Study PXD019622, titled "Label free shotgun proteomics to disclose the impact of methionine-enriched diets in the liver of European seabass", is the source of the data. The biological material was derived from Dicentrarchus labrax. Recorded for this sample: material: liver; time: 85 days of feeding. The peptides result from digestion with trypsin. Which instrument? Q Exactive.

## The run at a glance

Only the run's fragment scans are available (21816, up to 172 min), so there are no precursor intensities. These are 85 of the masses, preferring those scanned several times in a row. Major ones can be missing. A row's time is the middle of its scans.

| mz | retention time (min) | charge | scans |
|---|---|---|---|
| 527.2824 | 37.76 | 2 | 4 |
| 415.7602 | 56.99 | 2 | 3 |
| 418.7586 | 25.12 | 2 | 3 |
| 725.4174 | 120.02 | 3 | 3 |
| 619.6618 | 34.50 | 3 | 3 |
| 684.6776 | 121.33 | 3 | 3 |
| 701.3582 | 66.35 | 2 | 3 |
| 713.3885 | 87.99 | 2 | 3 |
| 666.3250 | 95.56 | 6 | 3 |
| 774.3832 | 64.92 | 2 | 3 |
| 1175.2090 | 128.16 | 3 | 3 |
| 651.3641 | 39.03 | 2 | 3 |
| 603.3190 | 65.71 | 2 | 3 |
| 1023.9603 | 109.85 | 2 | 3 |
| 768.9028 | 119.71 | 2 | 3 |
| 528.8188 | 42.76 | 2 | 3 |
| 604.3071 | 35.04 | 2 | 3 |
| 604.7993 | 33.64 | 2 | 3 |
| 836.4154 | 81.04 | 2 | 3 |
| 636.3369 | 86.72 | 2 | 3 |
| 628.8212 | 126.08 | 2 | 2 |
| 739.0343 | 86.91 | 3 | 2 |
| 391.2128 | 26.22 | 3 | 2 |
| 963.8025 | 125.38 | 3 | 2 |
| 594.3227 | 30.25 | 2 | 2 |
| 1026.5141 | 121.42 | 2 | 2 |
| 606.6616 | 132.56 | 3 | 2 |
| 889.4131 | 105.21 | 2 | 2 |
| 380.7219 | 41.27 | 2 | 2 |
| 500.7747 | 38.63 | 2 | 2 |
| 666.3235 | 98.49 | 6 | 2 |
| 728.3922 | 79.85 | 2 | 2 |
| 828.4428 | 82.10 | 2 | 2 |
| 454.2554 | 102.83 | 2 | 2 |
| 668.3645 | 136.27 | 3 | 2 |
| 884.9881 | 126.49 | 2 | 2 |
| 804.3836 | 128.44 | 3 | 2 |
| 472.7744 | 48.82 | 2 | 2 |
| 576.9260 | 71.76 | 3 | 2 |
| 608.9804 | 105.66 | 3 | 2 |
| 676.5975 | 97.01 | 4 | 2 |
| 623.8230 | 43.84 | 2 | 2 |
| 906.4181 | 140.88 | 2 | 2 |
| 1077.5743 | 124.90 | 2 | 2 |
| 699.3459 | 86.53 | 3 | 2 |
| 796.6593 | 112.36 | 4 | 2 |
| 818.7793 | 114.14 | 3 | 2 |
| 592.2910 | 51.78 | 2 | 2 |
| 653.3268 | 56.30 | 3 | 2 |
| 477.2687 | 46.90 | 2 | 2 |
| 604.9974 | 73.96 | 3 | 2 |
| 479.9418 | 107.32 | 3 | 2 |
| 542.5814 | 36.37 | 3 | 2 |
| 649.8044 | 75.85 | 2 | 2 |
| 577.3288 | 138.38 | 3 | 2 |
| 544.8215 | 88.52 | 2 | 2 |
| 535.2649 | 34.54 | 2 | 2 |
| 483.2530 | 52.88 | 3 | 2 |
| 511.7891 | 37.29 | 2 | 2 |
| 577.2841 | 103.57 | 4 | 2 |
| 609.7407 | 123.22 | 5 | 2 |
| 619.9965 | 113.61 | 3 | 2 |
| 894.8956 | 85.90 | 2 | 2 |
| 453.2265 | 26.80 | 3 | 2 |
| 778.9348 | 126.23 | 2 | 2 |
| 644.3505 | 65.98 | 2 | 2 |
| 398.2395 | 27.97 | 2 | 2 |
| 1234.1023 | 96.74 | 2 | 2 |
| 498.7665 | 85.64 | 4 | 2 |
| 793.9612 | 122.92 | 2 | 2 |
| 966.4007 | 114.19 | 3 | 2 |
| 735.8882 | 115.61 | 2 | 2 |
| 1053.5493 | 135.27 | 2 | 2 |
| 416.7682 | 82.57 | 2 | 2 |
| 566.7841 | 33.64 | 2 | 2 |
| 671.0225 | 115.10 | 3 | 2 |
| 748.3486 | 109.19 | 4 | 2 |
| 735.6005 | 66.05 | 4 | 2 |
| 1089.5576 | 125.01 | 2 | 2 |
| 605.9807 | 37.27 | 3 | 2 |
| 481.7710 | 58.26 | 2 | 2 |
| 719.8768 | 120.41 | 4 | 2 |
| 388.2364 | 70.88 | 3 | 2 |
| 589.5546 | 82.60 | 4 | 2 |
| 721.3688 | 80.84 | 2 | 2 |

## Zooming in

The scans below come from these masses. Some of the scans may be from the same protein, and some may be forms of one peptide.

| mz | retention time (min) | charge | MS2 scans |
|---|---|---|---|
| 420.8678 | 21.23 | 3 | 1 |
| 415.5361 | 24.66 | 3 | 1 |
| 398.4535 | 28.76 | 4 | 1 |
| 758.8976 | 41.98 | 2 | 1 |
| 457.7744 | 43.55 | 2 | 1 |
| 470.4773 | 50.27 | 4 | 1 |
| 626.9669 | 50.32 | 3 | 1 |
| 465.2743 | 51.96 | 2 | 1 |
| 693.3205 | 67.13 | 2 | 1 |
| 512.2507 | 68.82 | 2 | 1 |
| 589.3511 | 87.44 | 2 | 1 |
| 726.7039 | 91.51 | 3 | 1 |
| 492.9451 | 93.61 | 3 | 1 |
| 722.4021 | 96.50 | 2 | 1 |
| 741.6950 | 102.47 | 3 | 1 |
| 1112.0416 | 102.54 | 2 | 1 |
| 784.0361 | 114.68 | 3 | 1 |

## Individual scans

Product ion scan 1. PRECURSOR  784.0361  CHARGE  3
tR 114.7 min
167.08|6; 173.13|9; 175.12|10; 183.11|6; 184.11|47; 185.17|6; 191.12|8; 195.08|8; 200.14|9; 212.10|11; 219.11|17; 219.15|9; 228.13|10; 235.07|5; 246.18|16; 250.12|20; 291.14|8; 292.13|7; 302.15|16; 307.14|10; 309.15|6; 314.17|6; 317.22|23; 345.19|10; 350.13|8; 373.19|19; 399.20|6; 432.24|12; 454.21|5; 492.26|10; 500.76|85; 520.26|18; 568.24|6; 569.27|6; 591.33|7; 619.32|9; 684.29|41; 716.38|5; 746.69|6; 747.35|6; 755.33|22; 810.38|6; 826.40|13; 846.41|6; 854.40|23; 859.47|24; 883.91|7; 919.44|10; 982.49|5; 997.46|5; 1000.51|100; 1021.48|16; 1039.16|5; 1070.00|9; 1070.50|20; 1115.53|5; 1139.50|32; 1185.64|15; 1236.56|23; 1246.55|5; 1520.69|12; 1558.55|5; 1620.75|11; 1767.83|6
Likeliest peptide: NPPGFAFVEFEDPRDAEDAVK, 99%
From: Splicing factor, arginine/serine-rich 7 (srsf7a, A0A8C4HK35)
Ions assigned: a2 at 184.11 | internal FA-CO at 191.12 | b2-NH3 at 195.08 | b2 at 212.10 | internal FA at 219.11 | y2 at 246.18 | b3-H2O at 291.14 | b3-NH3 at 292.13 | internal PGF at 302.15 | b3 at 309.15 | y3 at 317.22 | internal PGFA at 373.19 | internal PPGF at 399.20 | y4 at 432.24 | y9++ at 500.76 | internal PGFAF at 520.26 | internal PRDAE at 569.27 | internal PGFAFV at 619.32 | internal PRDAED at 684.29 | y7 at 747.35 | y14++ at 810.38 | y15++ at 883.91 | y16++ at 919.44 | y9-H2O at 982.49 | y9 at 1000.51 | y18++ at 1021.48 | y19++ at 1070.00 | y19++ M+1 at 1070.50 | y10 at 1115.53 | y13 at 1520.69

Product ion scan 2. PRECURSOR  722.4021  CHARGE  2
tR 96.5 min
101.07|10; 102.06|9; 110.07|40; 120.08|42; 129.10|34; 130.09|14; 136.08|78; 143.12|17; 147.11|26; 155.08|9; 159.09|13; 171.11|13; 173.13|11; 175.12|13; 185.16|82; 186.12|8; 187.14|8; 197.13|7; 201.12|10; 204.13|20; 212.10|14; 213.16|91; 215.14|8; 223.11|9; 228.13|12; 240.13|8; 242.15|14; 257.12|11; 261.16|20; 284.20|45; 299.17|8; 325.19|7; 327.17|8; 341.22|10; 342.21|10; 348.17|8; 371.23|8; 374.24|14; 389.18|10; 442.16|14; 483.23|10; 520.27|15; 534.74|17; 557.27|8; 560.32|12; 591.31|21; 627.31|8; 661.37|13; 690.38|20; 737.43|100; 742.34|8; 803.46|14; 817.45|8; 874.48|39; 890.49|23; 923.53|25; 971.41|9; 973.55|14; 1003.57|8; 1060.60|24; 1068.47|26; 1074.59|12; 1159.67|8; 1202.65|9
Likeliest peptide: GALGATVGGVTWIGGK, 99%
From: Transmembrane protein 263 (tmem263, A0A8C4IDG4)
Ions assigned: a2 at 101.07 | y1-H2O at 129.10 | y1-NH3 at 130.09 | y1 at 147.11 | immonium W at 159.09 | y2-H2O at 186.12 | y2 at 204.13 | b3 at 242.15 | y3 at 261.16 | b4 at 299.17 | y4 at 374.24 | y5 at 560.32 | y6 at 661.37 | y8 at 817.45 | y9 at 874.48 | y10 at 973.55 | y11 at 1074.59 | y13 at 1202.65

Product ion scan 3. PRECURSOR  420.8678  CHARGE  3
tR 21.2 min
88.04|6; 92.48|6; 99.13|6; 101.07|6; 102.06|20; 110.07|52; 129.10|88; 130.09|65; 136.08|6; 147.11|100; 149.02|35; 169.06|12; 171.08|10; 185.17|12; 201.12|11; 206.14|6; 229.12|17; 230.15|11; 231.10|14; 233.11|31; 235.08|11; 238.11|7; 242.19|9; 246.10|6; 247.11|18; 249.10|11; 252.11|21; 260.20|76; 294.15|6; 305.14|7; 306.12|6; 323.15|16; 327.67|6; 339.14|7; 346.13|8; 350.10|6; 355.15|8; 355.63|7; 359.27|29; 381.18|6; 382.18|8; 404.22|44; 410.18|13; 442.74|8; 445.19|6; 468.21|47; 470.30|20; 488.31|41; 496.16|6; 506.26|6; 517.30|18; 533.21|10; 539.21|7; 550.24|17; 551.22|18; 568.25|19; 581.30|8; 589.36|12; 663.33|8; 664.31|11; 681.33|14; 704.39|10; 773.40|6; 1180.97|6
Likeliest peptide: ANHSM[Oxidation]DTEVLK, 99%
From: AP-2 complex subunit alpha (A0A8P4KE59)
Ions assigned: immonium D at 88.04 | immonium E at 102.06 | immonium H at 110.07 | y1-H2O at 129.10 | y1-NH3 at 130.09 | y1 at 147.11 | b2-NH3 at 169.06 | internal EV-CO at 201.12 | internal EV at 229.12 | internal TE at 231.10 | y2-H2O at 242.19 | internal NH at 252.11 | y2 at 260.20 | b3-H2O at 305.14 | b3-NH3 at 306.12 | b3 at 323.15 | internal NHS at 339.14 | internal DTE at 346.13 | internal SM[Oxidation]D at 350.10 | y3 at 359.27 | a4 at 382.18 | b4 at 410.18 | internal DTEV at 445.19 | y4-H2O at 470.30 | y4 at 488.31 | b5-H2O at 539.21 | y5 at 589.36 | y6 at 704.39

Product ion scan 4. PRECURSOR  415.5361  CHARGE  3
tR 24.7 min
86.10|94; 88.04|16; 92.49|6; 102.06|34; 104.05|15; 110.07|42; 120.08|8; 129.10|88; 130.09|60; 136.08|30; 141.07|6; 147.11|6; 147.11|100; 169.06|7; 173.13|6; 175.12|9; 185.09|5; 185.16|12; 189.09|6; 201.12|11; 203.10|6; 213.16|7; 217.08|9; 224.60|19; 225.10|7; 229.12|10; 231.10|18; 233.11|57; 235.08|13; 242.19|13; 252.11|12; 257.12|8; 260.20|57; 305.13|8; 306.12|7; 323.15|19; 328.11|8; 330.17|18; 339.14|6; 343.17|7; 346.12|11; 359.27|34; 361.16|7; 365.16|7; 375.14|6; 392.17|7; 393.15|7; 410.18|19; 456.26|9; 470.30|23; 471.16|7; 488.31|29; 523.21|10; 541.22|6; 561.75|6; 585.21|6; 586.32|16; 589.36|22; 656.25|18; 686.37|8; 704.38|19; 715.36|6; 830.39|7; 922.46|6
Relative to scan 3, the neutral mass is about 16.00 Da lighter. Recurring here: that scan's b3, b4, y1, y2, y3, y4, y5 and y6.
Likeliest peptide: ANHSMDTEVLK, 99%
From: AP-2 complex subunit alpha (A0A8P4KE59)
Ions assigned: immonium L/I at 86.10 | immonium D at 88.04 | immonium E at 102.06 | immonium M at 104.05 | immonium H at 110.07 | y1-H2O at 129.10 | y1-NH3 at 130.09 | y1 at 147.11 | b2-NH3 at 169.06 | internal VL-CO at 185.16 | internal DT-CO at 189.09 | internal EV-CO at 201.12 | internal TE-CO at 203.10 | internal VL at 213.16 | internal DT at 217.08 | internal HS at 225.10 | internal EV at 229.12 | internal TE at 231.10 | y2-H2O at 242.19 | internal NH at 252.11 | y2 at 260.20 | b3-H2O at 305.13 | b3-NH3 at 306.12 | b3 at 323.15 | internal DTE-H2O at 328.11 | internal TEV at 330.17 | internal NHS at 339.14 | internal DTE at 346.12 | y3 at 359.27 | b4-H2O at 392.17 | b4-NH3 at 393.15 | b4 at 410.18 | y4-H2O at 470.30 | internal HSMD at 471.16 | y4 at 488.31 | b5-H2O at 523.21 | b5 at 541.22 | y5 at 589.36 | b6 at 656.25 | y6-H2O at 686.37 | y6 at 704.38 | y8 at 922.46

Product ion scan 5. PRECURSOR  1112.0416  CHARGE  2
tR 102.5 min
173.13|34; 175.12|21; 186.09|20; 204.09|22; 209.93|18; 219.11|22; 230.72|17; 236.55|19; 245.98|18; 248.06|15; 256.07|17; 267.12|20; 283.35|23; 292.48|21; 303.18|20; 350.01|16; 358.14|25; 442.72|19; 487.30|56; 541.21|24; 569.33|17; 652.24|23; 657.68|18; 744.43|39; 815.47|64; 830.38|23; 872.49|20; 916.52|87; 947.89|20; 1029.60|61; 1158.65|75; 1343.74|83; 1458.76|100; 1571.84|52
Likeliest peptide: YMDGGQIDGQEITASAVLAQR, 99%
From: RRM domain-containing protein (LOC127357173, A0A8P4G7N2)
Ions assigned: y1 at 175.12 | internal GQ at 186.09 | a2 at 267.12 | y2 at 303.18 | internal DGGQ at 358.14 | y4 at 487.30 | b6 at 652.24 | y7 at 744.43 | y8 at 815.47 | y9 at 916.52 | y10 at 1029.60 | y11 at 1158.65 | y13 at 1343.74 | y14 at 1458.76 | y15 at 1571.84

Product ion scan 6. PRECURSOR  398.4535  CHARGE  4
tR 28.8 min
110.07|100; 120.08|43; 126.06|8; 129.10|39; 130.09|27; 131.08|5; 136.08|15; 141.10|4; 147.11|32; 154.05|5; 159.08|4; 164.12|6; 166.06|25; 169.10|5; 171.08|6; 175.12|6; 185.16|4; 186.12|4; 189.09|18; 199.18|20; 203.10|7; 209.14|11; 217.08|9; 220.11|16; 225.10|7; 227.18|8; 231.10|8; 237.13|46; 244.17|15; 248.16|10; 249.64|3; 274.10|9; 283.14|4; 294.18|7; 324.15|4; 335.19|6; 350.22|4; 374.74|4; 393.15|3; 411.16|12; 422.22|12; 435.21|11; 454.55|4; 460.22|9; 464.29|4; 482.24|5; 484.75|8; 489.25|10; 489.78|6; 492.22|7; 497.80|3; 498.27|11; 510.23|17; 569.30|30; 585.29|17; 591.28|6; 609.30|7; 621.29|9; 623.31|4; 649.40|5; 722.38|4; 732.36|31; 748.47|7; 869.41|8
Likeliest peptide: IVHSADVHFYSSTK, 99%
From: Dehydrogenase/reductase SDR family member 11 (LOC127362485, A0A8C4IE19)
Ions assigned: immonium H at 110.07 | immonium F at 120.08 | y1-H2O at 129.10 | y1-NH3 at 130.09 | internal SA-CO at 131.08 | immonium Y at 136.08 | y1 at 147.11 | internal SA at 159.08 | internal ST-H2O at 171.08 | a2 at 185.16 | internal ST at 189.09 | y4-NH3++ at 203.10 | internal VH-CO at 209.14 | internal HS at 225.10 | internal VH at 237.13 | y2 at 248.16 | internal SAD at 274.10 | y3 at 335.19 | b3 at 350.22 | internal HSAD at 411.16 | y4 at 422.22 | y7++ at 435.21 | y12+++ at 460.22 | b13+++ at 482.24 | y8++ at 484.75 | y5 at 585.29 | y11++ at 621.29 | b6 at 623.31 | b7 at 722.38 | y6 at 732.36 | y7 at 869.41

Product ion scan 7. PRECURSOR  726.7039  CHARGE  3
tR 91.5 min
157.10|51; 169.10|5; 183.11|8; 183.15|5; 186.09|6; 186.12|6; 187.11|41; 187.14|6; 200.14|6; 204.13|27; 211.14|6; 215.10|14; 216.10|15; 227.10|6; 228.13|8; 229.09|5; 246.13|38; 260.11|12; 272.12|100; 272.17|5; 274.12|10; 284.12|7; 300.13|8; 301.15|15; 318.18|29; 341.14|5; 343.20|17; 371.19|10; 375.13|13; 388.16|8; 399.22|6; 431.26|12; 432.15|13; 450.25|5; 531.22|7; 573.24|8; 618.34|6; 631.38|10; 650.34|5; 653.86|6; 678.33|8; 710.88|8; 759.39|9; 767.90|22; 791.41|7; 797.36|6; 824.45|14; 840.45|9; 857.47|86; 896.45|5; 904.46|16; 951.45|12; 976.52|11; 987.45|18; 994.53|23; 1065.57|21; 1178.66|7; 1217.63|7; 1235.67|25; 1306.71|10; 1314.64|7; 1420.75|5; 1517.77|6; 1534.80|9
Likeliest peptide: GVDVC[Carbamidomethyl]INNAGLAHPESLLNGK, 99%
From: Dehydrogenase/reductase SDR family member 11 (LOC127362485, A0A8C4IE19)
Ions assigned: b2 at 157.10 | internal NA at 186.09 | y2-H2O at 186.12 | y2-NH3 at 187.11 | internal IN-CO at 200.14 | y2 at 204.13 | internal VD at 215.10 | internal PE at 227.10 | internal IN at 228.13 | internal NN at 229.09 | internal C[Carbamidomethyl]I-CO at 246.13 | internal VC[Carbamidomethyl] at 260.11 | b3 at 272.12 | internal C[Carbamidomethyl]I at 274.12 | internal NNA at 300.13 | y3-NH3 at 301.15 | y3 at 318.18 | a4 at 343.20 | b4 at 371.19 | internal DVC[Carbamidomethyl] at 375.13 | internal C[Carbamidomethyl]IN at 388.16 | y4 at 431.26 | b5 at 531.22 | y12++ at 618.34 | y6 at 631.38 | y13++ at 653.86 | y14++ at 710.88 | y15-NH3++ at 759.39 | y15++ at 767.90 | y16++ at 824.45 | y8-NH3 at 840.45 | y8 at 857.47 | y17++ at 904.46 | y9-H2O at 976.52 | y9 at 994.53 | y10 at 1065.57 | y11 at 1178.66 | y12 at 1235.67 | y13 at 1306.71 | y14 at 1420.75 | y15-NH3 at 1517.77 | y15 at 1534.80

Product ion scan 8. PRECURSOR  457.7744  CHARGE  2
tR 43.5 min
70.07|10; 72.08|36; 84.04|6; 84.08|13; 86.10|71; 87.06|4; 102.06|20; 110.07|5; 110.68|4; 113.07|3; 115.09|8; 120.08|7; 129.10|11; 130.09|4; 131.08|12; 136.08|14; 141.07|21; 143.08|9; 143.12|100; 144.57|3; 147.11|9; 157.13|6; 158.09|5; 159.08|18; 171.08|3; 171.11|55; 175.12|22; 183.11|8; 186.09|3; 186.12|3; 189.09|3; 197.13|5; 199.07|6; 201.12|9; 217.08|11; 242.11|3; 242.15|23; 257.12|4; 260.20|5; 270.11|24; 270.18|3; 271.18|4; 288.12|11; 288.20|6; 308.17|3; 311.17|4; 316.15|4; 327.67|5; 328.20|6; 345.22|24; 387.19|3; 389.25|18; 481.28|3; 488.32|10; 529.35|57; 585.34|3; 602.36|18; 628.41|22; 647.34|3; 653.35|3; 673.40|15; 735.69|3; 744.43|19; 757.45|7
Likeliest peptide: GLAANVTIR, 99%
From: Plasmolipin (pllp, A0A8C4EXH4)
Ions assigned: immonium V at 72.08 | immonium L/I at 86.10 | immonium N at 87.06 | internal AA-CO at 115.09 | internal AA at 143.08 | a2 at 143.12 | y1-NH3 at 158.09 | b2 at 171.11 | y1 at 175.12 | internal VT-H2O at 183.11 | internal AN at 186.09 | internal VT at 201.12 | b3 at 242.15 | internal AAN at 257.12 | y2-NH3 at 271.18 | y2 at 288.20 | y6-H2O++ at 328.20 | y3 at 389.25 | y4 at 488.32 | y5-NH3 at 585.34 | y5 at 602.36 | y6 at 673.40 | y7 at 744.43
Probably co-isolated: ASEVAIGIR (2+, m/z 458.27): b2 at 159.08 | b3 at 288.12 | y3 at 345.22 | b4 at 387.19 | y5 at 529.35 | y6 at 628.41 | y7 at 757.45

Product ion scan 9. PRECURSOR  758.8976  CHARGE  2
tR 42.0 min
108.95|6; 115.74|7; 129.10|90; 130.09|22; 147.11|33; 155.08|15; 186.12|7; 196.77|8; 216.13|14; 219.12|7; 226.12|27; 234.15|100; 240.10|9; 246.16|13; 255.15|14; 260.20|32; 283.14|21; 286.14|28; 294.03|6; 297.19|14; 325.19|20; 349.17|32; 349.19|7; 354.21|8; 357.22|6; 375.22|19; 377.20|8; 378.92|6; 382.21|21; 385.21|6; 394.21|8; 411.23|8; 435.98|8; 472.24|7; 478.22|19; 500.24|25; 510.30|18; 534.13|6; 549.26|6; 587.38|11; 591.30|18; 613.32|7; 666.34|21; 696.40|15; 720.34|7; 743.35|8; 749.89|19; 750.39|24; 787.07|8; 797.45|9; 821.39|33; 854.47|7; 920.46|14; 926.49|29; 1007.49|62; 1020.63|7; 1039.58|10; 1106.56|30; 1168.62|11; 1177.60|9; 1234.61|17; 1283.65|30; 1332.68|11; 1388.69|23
Likeliest peptide: KGPGAVSVTELEDSK, 99%
From: AP-2 complex subunit alpha (A0A8P4KE59)
Ions assigned: y1-H2O at 129.10 | y1-NH3 at 130.09 | y1 at 147.11 | internal GP at 155.08 | b2 at 186.12 | y2-H2O at 216.13 | internal PGA at 226.12 | y2 at 234.15 | internal GPGA at 283.14 | internal PGAV at 325.19 | y3 at 349.17 | internal AVSV at 357.22 | b5-NH3 at 394.21 | b5 at 411.23 | y4 at 478.22 | b6 at 510.30 | y5 at 591.30 | y13++ at 666.34 | b8 at 696.40 | y6 at 720.34 | parent-H2O++ at 749.89 | parent-NH3++ at 750.39 | b9 at 797.45 | y7 at 821.39 | y8 at 920.46 | b10 at 926.49 | y9 at 1007.49 | b11 at 1039.58 | y10 at 1106.56 | b12 at 1168.62 | y11 at 1177.60 | y12 at 1234.61 | b13 at 1283.65 | y14 at 1388.69

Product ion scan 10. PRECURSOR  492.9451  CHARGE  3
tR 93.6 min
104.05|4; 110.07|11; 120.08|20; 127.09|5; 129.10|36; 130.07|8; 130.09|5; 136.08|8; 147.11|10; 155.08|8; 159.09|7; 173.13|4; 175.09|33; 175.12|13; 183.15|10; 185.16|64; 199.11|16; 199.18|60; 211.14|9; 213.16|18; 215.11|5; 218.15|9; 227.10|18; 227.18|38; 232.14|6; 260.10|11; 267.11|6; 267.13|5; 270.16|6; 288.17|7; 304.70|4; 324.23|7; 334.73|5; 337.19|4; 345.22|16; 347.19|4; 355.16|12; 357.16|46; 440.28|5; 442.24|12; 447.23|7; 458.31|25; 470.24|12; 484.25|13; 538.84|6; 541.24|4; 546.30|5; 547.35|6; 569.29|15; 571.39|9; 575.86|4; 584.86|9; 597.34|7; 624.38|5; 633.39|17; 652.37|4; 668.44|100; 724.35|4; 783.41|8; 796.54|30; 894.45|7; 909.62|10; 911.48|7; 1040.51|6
Likeliest peptide: LLIPEQWIHEAK, 99%
From: Nuclear pore complex protein Nup98-Nup96 (nup98, A0A8P4G3Y5)
Ions assigned: immonium H at 110.07 | y1-H2O at 129.10 | y1-NH3 at 130.09 | y1 at 147.11 | immonium W at 159.09 | a2 at 199.18 | y2 at 218.15 | b2 at 227.18 | internal LIP at 324.23 | y3 at 347.19 | internal PEQ at 355.16 | y7-H2O++ at 447.23 | y4 at 484.25 | internal PEQW at 541.24 | y9++ at 569.29 | y5 at 597.34 | y6 at 783.41 | y7-NH3 at 894.45 | y7 at 911.48 | y8 at 1040.51

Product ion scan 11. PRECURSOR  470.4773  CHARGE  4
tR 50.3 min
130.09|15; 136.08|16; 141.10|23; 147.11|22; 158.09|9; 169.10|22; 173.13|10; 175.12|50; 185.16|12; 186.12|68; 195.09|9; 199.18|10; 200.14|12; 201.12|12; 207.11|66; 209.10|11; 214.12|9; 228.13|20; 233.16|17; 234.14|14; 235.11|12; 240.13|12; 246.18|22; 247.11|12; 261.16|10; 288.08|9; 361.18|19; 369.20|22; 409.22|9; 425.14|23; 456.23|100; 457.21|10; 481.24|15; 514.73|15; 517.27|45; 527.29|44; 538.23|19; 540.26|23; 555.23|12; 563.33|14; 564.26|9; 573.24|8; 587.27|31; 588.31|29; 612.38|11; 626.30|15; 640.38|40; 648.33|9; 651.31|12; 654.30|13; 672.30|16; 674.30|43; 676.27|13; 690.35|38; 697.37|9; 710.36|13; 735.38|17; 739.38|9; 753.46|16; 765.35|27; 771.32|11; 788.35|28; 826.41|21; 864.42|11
Likeliest peptide: NVDDGHIININSMSGHR, 99%
From: Dehydrogenase/reductase SDR family member 11 (LOC127362485, A0A8C4IE19)
Ions assigned: y1-NH3 at 158.09 | y1 at 175.12 | a2 at 186.12 | b2 at 214.12 | internal DDG at 288.08 | y3 at 369.20 | internal DDGH at 425.14 | y4 at 456.23 | y5 at 587.27 | y6 at 674.30 | y7-NH3 at 771.32 | y7 at 788.35 | b8 at 864.42

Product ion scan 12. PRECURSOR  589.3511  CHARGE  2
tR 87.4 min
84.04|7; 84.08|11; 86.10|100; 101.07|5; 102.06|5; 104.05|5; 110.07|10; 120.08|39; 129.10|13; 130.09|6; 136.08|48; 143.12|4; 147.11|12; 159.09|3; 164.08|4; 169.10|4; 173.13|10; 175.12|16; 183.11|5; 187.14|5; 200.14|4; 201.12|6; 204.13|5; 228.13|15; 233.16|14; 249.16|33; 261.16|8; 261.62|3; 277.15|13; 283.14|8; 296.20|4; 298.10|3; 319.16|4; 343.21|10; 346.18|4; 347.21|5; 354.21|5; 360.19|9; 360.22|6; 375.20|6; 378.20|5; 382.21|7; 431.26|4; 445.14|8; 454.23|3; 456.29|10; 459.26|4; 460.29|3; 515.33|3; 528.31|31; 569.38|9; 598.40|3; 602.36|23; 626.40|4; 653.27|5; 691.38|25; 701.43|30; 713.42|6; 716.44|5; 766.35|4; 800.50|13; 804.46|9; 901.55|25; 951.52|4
Likeliest peptide: LYTVVSQLVR, 99%
From: ubiquitinyl hydrolase 1 (usp9, A0A8C4GNU2)
Ions assigned: immonium Q-NH3 at 84.04 | immonium L/I at 86.10 | immonium Q at 101.07 | immonium Y at 136.08 | internal TV-CO at 173.13 | y1 at 175.12 | internal TV-H2O at 183.11 | internal TV at 201.12 | a2 at 249.16 | b2 at 277.15 | b3-H2O at 360.19 | b3 at 378.20 | b4-H2O at 459.26 | y4 at 515.33 | y5 at 602.36 | y6 at 701.43 | y7 at 800.50 | y8 at 901.55

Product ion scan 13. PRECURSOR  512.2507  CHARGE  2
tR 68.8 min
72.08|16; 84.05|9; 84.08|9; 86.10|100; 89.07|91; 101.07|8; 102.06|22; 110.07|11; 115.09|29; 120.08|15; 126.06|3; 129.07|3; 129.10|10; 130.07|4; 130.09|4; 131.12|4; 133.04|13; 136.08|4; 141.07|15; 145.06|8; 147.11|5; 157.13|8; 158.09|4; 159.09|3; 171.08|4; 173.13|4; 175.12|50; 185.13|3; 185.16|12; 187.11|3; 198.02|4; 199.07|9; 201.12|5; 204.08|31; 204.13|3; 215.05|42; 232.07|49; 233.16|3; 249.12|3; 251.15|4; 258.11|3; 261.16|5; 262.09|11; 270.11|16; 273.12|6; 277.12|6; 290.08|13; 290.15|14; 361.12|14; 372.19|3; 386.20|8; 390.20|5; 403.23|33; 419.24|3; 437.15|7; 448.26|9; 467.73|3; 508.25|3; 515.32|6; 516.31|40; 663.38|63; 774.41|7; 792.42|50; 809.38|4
Likeliest peptide: AC[Carbamidomethyl]EFLLDR, 99%
From: Terpene cyclase/mutase family member (lss, A0A8C4I6W1)
Ions assigned: immonium E-H2O at 84.05 | immonium L/I at 86.10 | immonium E at 102.06 | immonium F at 120.08 | immonium C(cam) at 133.04 | y1-NH3 at 158.09 | y1 at 175.12 | a2 at 204.08 | b2 at 232.07 | internal FL-CO at 233.16 | internal EF-CO at 249.12 | internal FL at 261.16 | internal C[Carbamidomethyl]E-CO at 262.09 | y2-NH3 at 273.12 | internal EF at 277.12 | internal C[Carbamidomethyl]E at 290.08 | y2 at 290.15 | b3 at 361.12 | internal EFL-H2O at 372.19 | y3-NH3 at 386.20 | internal EFL at 390.20 | y3 at 403.23 | internal C[Carbamidomethyl]EF at 437.15 | y7-H2O++ at 467.73 | y4 at 516.31 | y5 at 663.38 | y6-H2O at 774.41 | y6 at 792.42

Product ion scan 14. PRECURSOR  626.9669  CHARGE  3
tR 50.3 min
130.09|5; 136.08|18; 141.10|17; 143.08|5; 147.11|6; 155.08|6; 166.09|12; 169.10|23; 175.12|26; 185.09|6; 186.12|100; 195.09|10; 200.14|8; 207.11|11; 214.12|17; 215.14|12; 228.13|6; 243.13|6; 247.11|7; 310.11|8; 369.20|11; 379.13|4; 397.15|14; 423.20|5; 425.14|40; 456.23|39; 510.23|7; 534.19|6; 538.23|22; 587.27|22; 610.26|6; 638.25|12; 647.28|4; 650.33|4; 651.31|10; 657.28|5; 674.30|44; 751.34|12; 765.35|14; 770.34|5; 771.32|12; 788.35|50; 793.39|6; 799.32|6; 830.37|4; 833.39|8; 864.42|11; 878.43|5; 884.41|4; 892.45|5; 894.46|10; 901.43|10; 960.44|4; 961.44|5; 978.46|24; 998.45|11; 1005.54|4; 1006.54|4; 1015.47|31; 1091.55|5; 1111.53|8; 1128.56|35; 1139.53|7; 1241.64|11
The same neutral mass as scan 11, at another charge and at about the same time. Shared peaks include that scan's b2, b8, y1, y3, y4, y5, y6 and y7.
Likeliest peptide: NVDDGHIININSMSGHR, 99%
From: Dehydrogenase/reductase SDR family member 11 (LOC127362485, A0A8C4IE19)
Ions assigned: y1 at 175.12 | a2 at 186.12 | internal GH at 195.09 | internal IN-CO at 200.14 | b2 at 214.12 | internal IN at 228.13 | internal DGH at 310.11 | y3 at 369.20 | internal DGHI at 423.20 | internal DDGH at 425.14 | y4 at 456.23 | y5 at 587.27 | a6 at 610.26 | b6 at 638.25 | y6-NH3 at 657.28 | y6 at 674.30 | b7 at 751.34 | y7-H2O at 770.34 | y7-NH3 at 771.32 | y7 at 788.35 | y15++ at 833.39 | b8 at 864.42 | y8-NH3 at 884.41 | y8 at 901.43 | b9-H2O at 960.44 | b9-NH3 at 961.44 | b9 at 978.46 | y9-NH3 at 998.45 | y9 at 1015.47 | b10 at 1091.55 | y10-NH3 at 1111.53 | y10 at 1128.56 | y11 at 1241.64

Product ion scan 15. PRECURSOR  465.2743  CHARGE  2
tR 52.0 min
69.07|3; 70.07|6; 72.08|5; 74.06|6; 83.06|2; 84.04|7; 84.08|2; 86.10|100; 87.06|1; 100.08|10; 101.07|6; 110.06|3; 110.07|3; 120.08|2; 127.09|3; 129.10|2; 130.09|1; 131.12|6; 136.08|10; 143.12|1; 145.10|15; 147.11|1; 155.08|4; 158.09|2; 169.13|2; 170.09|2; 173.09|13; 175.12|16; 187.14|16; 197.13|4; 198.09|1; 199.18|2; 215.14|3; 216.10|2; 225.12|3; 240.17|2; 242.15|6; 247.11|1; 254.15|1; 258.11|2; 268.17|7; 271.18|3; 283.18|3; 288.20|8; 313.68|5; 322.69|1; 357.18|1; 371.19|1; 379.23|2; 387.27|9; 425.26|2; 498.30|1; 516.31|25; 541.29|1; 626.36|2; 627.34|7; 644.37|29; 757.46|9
Likeliest peptide: ATIQEVLR, 99%
From: AP-2 complex subunit alpha (A0A8P4KE59)
Ions assigned: immonium V at 72.08 | immonium T at 74.06 | immonium E-H2O at 84.04 | immonium L/I at 86.10 | immonium Q at 101.07 | a2 at 145.10 | b2-H2O at 155.08 | y1-NH3 at 158.09 | b2 at 173.09 | y1 at 175.12 | internal TI-CO at 187.14 | internal TI-H2O at 197.13 | internal TI at 215.14 | internal IQ at 242.15 | internal QE at 258.11 | b3-H2O at 268.17 | y2-NH3 at 271.18 | y2 at 288.20 | y5-H2O++ at 313.68 | y5++ at 322.69 | internal QEV at 357.18 | internal IQE at 371.19 | y6++ at 379.23 | y3 at 387.27 | y4-H2O at 498.30 | y4 at 516.31 | y5-H2O at 626.36 | y5-NH3 at 627.34 | y5 at 644.37 | y6 at 757.46

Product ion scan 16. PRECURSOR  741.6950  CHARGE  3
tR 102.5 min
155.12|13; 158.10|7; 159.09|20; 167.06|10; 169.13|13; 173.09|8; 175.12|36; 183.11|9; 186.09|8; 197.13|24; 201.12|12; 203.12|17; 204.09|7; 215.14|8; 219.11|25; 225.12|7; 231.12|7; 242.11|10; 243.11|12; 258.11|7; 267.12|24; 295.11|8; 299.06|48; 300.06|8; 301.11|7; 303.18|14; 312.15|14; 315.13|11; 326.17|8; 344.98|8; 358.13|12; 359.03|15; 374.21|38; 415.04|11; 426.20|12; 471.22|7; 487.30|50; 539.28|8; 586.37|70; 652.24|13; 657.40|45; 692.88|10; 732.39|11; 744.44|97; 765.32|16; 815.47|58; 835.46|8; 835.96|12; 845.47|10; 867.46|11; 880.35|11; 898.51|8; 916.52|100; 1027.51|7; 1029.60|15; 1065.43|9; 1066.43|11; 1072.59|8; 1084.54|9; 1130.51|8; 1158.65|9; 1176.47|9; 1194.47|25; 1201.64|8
Same neutral mass as scan 5, at another charge and at about the same time. The peaks in common include that scan's y1, y2, y4, y7, y8, y9, y10 and y11.
Likeliest peptide: YMDGGQIDGQEITASAVLAQR, 99%
From: RRM domain-containing protein (LOC127357173, A0A8P4G7N2)
Ions assigned: internal TA at 173.09 | y1 at 175.12 | internal GQ at 186.09 | internal IT-H2O at 197.13 | internal IT at 215.14 | internal GGQ at 243.11 | internal QE at 258.11 | a2 at 267.12 | b2 at 295.11 | internal DGQ at 301.11 | y2 at 303.18 | internal GQE at 315.13 | internal DGGQ at 358.13 | y3 at 374.21 | y4 at 487.30 | y5 at 586.37 | b6 at 652.24 | y6 at 657.40 | y7 at 744.44 | b7 at 765.32 | y8 at 815.47 | b8 at 880.35 | y9-H2O at 898.51 | y9 at 916.52 | y10 at 1029.60 | b10 at 1065.43 | b10 M+1 at 1066.43 | y11 at 1158.65 | b11-H2O at 1176.47 | b11 at 1194.47

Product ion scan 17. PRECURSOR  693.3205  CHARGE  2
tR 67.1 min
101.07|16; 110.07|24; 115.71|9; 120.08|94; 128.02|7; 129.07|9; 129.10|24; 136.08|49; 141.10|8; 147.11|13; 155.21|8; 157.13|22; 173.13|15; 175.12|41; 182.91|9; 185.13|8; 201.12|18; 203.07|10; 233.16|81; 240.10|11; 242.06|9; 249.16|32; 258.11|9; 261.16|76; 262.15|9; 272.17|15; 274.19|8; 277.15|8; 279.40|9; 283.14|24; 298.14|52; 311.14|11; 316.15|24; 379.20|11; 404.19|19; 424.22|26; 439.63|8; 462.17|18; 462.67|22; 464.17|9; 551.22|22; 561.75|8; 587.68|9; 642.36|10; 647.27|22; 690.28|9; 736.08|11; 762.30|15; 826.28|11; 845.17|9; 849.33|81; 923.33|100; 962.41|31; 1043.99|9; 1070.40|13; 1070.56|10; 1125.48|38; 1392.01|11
Likeliest peptide: IFYISDQDNDR, 99%
From: Mitochondrial Rho GTPase (RHOT2, E6ZGX3)
Ions assigned: immonium Q at 101.07 | immonium F at 120.08 | immonium Y at 136.08 | internal IS-CO at 173.13 | y1 at 175.12 | internal IS at 201.12 | internal SD at 203.07 | a2 at 233.16 | internal YI-CO at 249.16 | b2 at 261.16 | internal YI at 277.15 | internal FY-CO at 283.14 | internal ISD-H2O at 298.14 | internal FY at 311.14 | internal ISD at 316.15 | y3 at 404.19 | b3 at 424.22 | y5 at 647.27 | y6 at 762.30 | y7 at 849.33 | y8 at 962.41 | y9 at 1125.48

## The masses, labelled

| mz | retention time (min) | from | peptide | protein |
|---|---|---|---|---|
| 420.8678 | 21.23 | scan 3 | ANHSM[Oxidation]DTEVLK | AP-2 complex subunit alpha (A0A8P4KE59) |
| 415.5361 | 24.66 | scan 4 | ANHSMDTEVLK | AP-2 complex subunit alpha (A0A8P4KE59) |
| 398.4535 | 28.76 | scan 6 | IVHSADVHFYSSTK | Dehydrogenase/reductase SDR family member 11 (A0A8C4IE19) |
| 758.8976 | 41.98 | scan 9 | KGPGAVSVTELEDSK | AP-2 complex subunit alpha (A0A8P4KE59) |
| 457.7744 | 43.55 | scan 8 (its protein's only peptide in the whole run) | GLAANVTIR | pllp (rests on one peptide) |
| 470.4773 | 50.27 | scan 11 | NVDDGHIININSMSGHR | Dehydrogenase/reductase SDR family member 11 (A0A8C4IE19) |
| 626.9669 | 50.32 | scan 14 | NVDDGHIININSMSGHR | Dehydrogenase/reductase SDR family member 11 (A0A8C4IE19) |
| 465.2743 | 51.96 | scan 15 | ATIQEVLR | AP-2 complex subunit alpha (A0A8P4KE59) |
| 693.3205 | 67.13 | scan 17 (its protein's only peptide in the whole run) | IFYISDQDNDR | RHOT2 (rests on one peptide) |
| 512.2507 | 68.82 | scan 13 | AC[Carbamidomethyl]EFLLDR | lss |
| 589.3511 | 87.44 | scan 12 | LYTVVSQLVR | usp9 |
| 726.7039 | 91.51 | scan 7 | GVDVC[Carbamidomethyl]INNAGLAHPESLLNGK | Dehydrogenase/reductase SDR family member 11 (A0A8C4IE19) |
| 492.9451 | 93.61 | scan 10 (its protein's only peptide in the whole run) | LLIPEQWIHEAK | nup98 (rests on one peptide) |
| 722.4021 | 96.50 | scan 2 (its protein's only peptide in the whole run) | GALGATVGGVTWIGGK | tmem263 (rests on one peptide) |
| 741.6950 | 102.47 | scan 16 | YMDGGQIDGQEITASAVLAQR | RRM domain-containing protein (A0A8P4G7N2) |
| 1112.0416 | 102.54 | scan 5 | YMDGGQIDGQEITASAVLAQR | RRM domain-containing protein (A0A8P4G7N2) |
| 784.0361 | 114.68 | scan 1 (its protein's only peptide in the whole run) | NPPGFAFVEFEDPRDAEDAVK | srsf7a (rests on one peptide) |

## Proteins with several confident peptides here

- Scans 3, 4, 9 and 15: 3 peptides of AP-2 complex subunit alpha (A0A8P4KE59). These scans cover residues 557-564, 620-634 and 883-893 of its 965 residues.
- Scans 6, 7, 11 and 14: 3 peptides of Dehydrogenase/reductase SDR family member 11 (LOC127362485, A0A8C4IE19). These scans cover residues 85-105 and 135-165 of its 255 residues.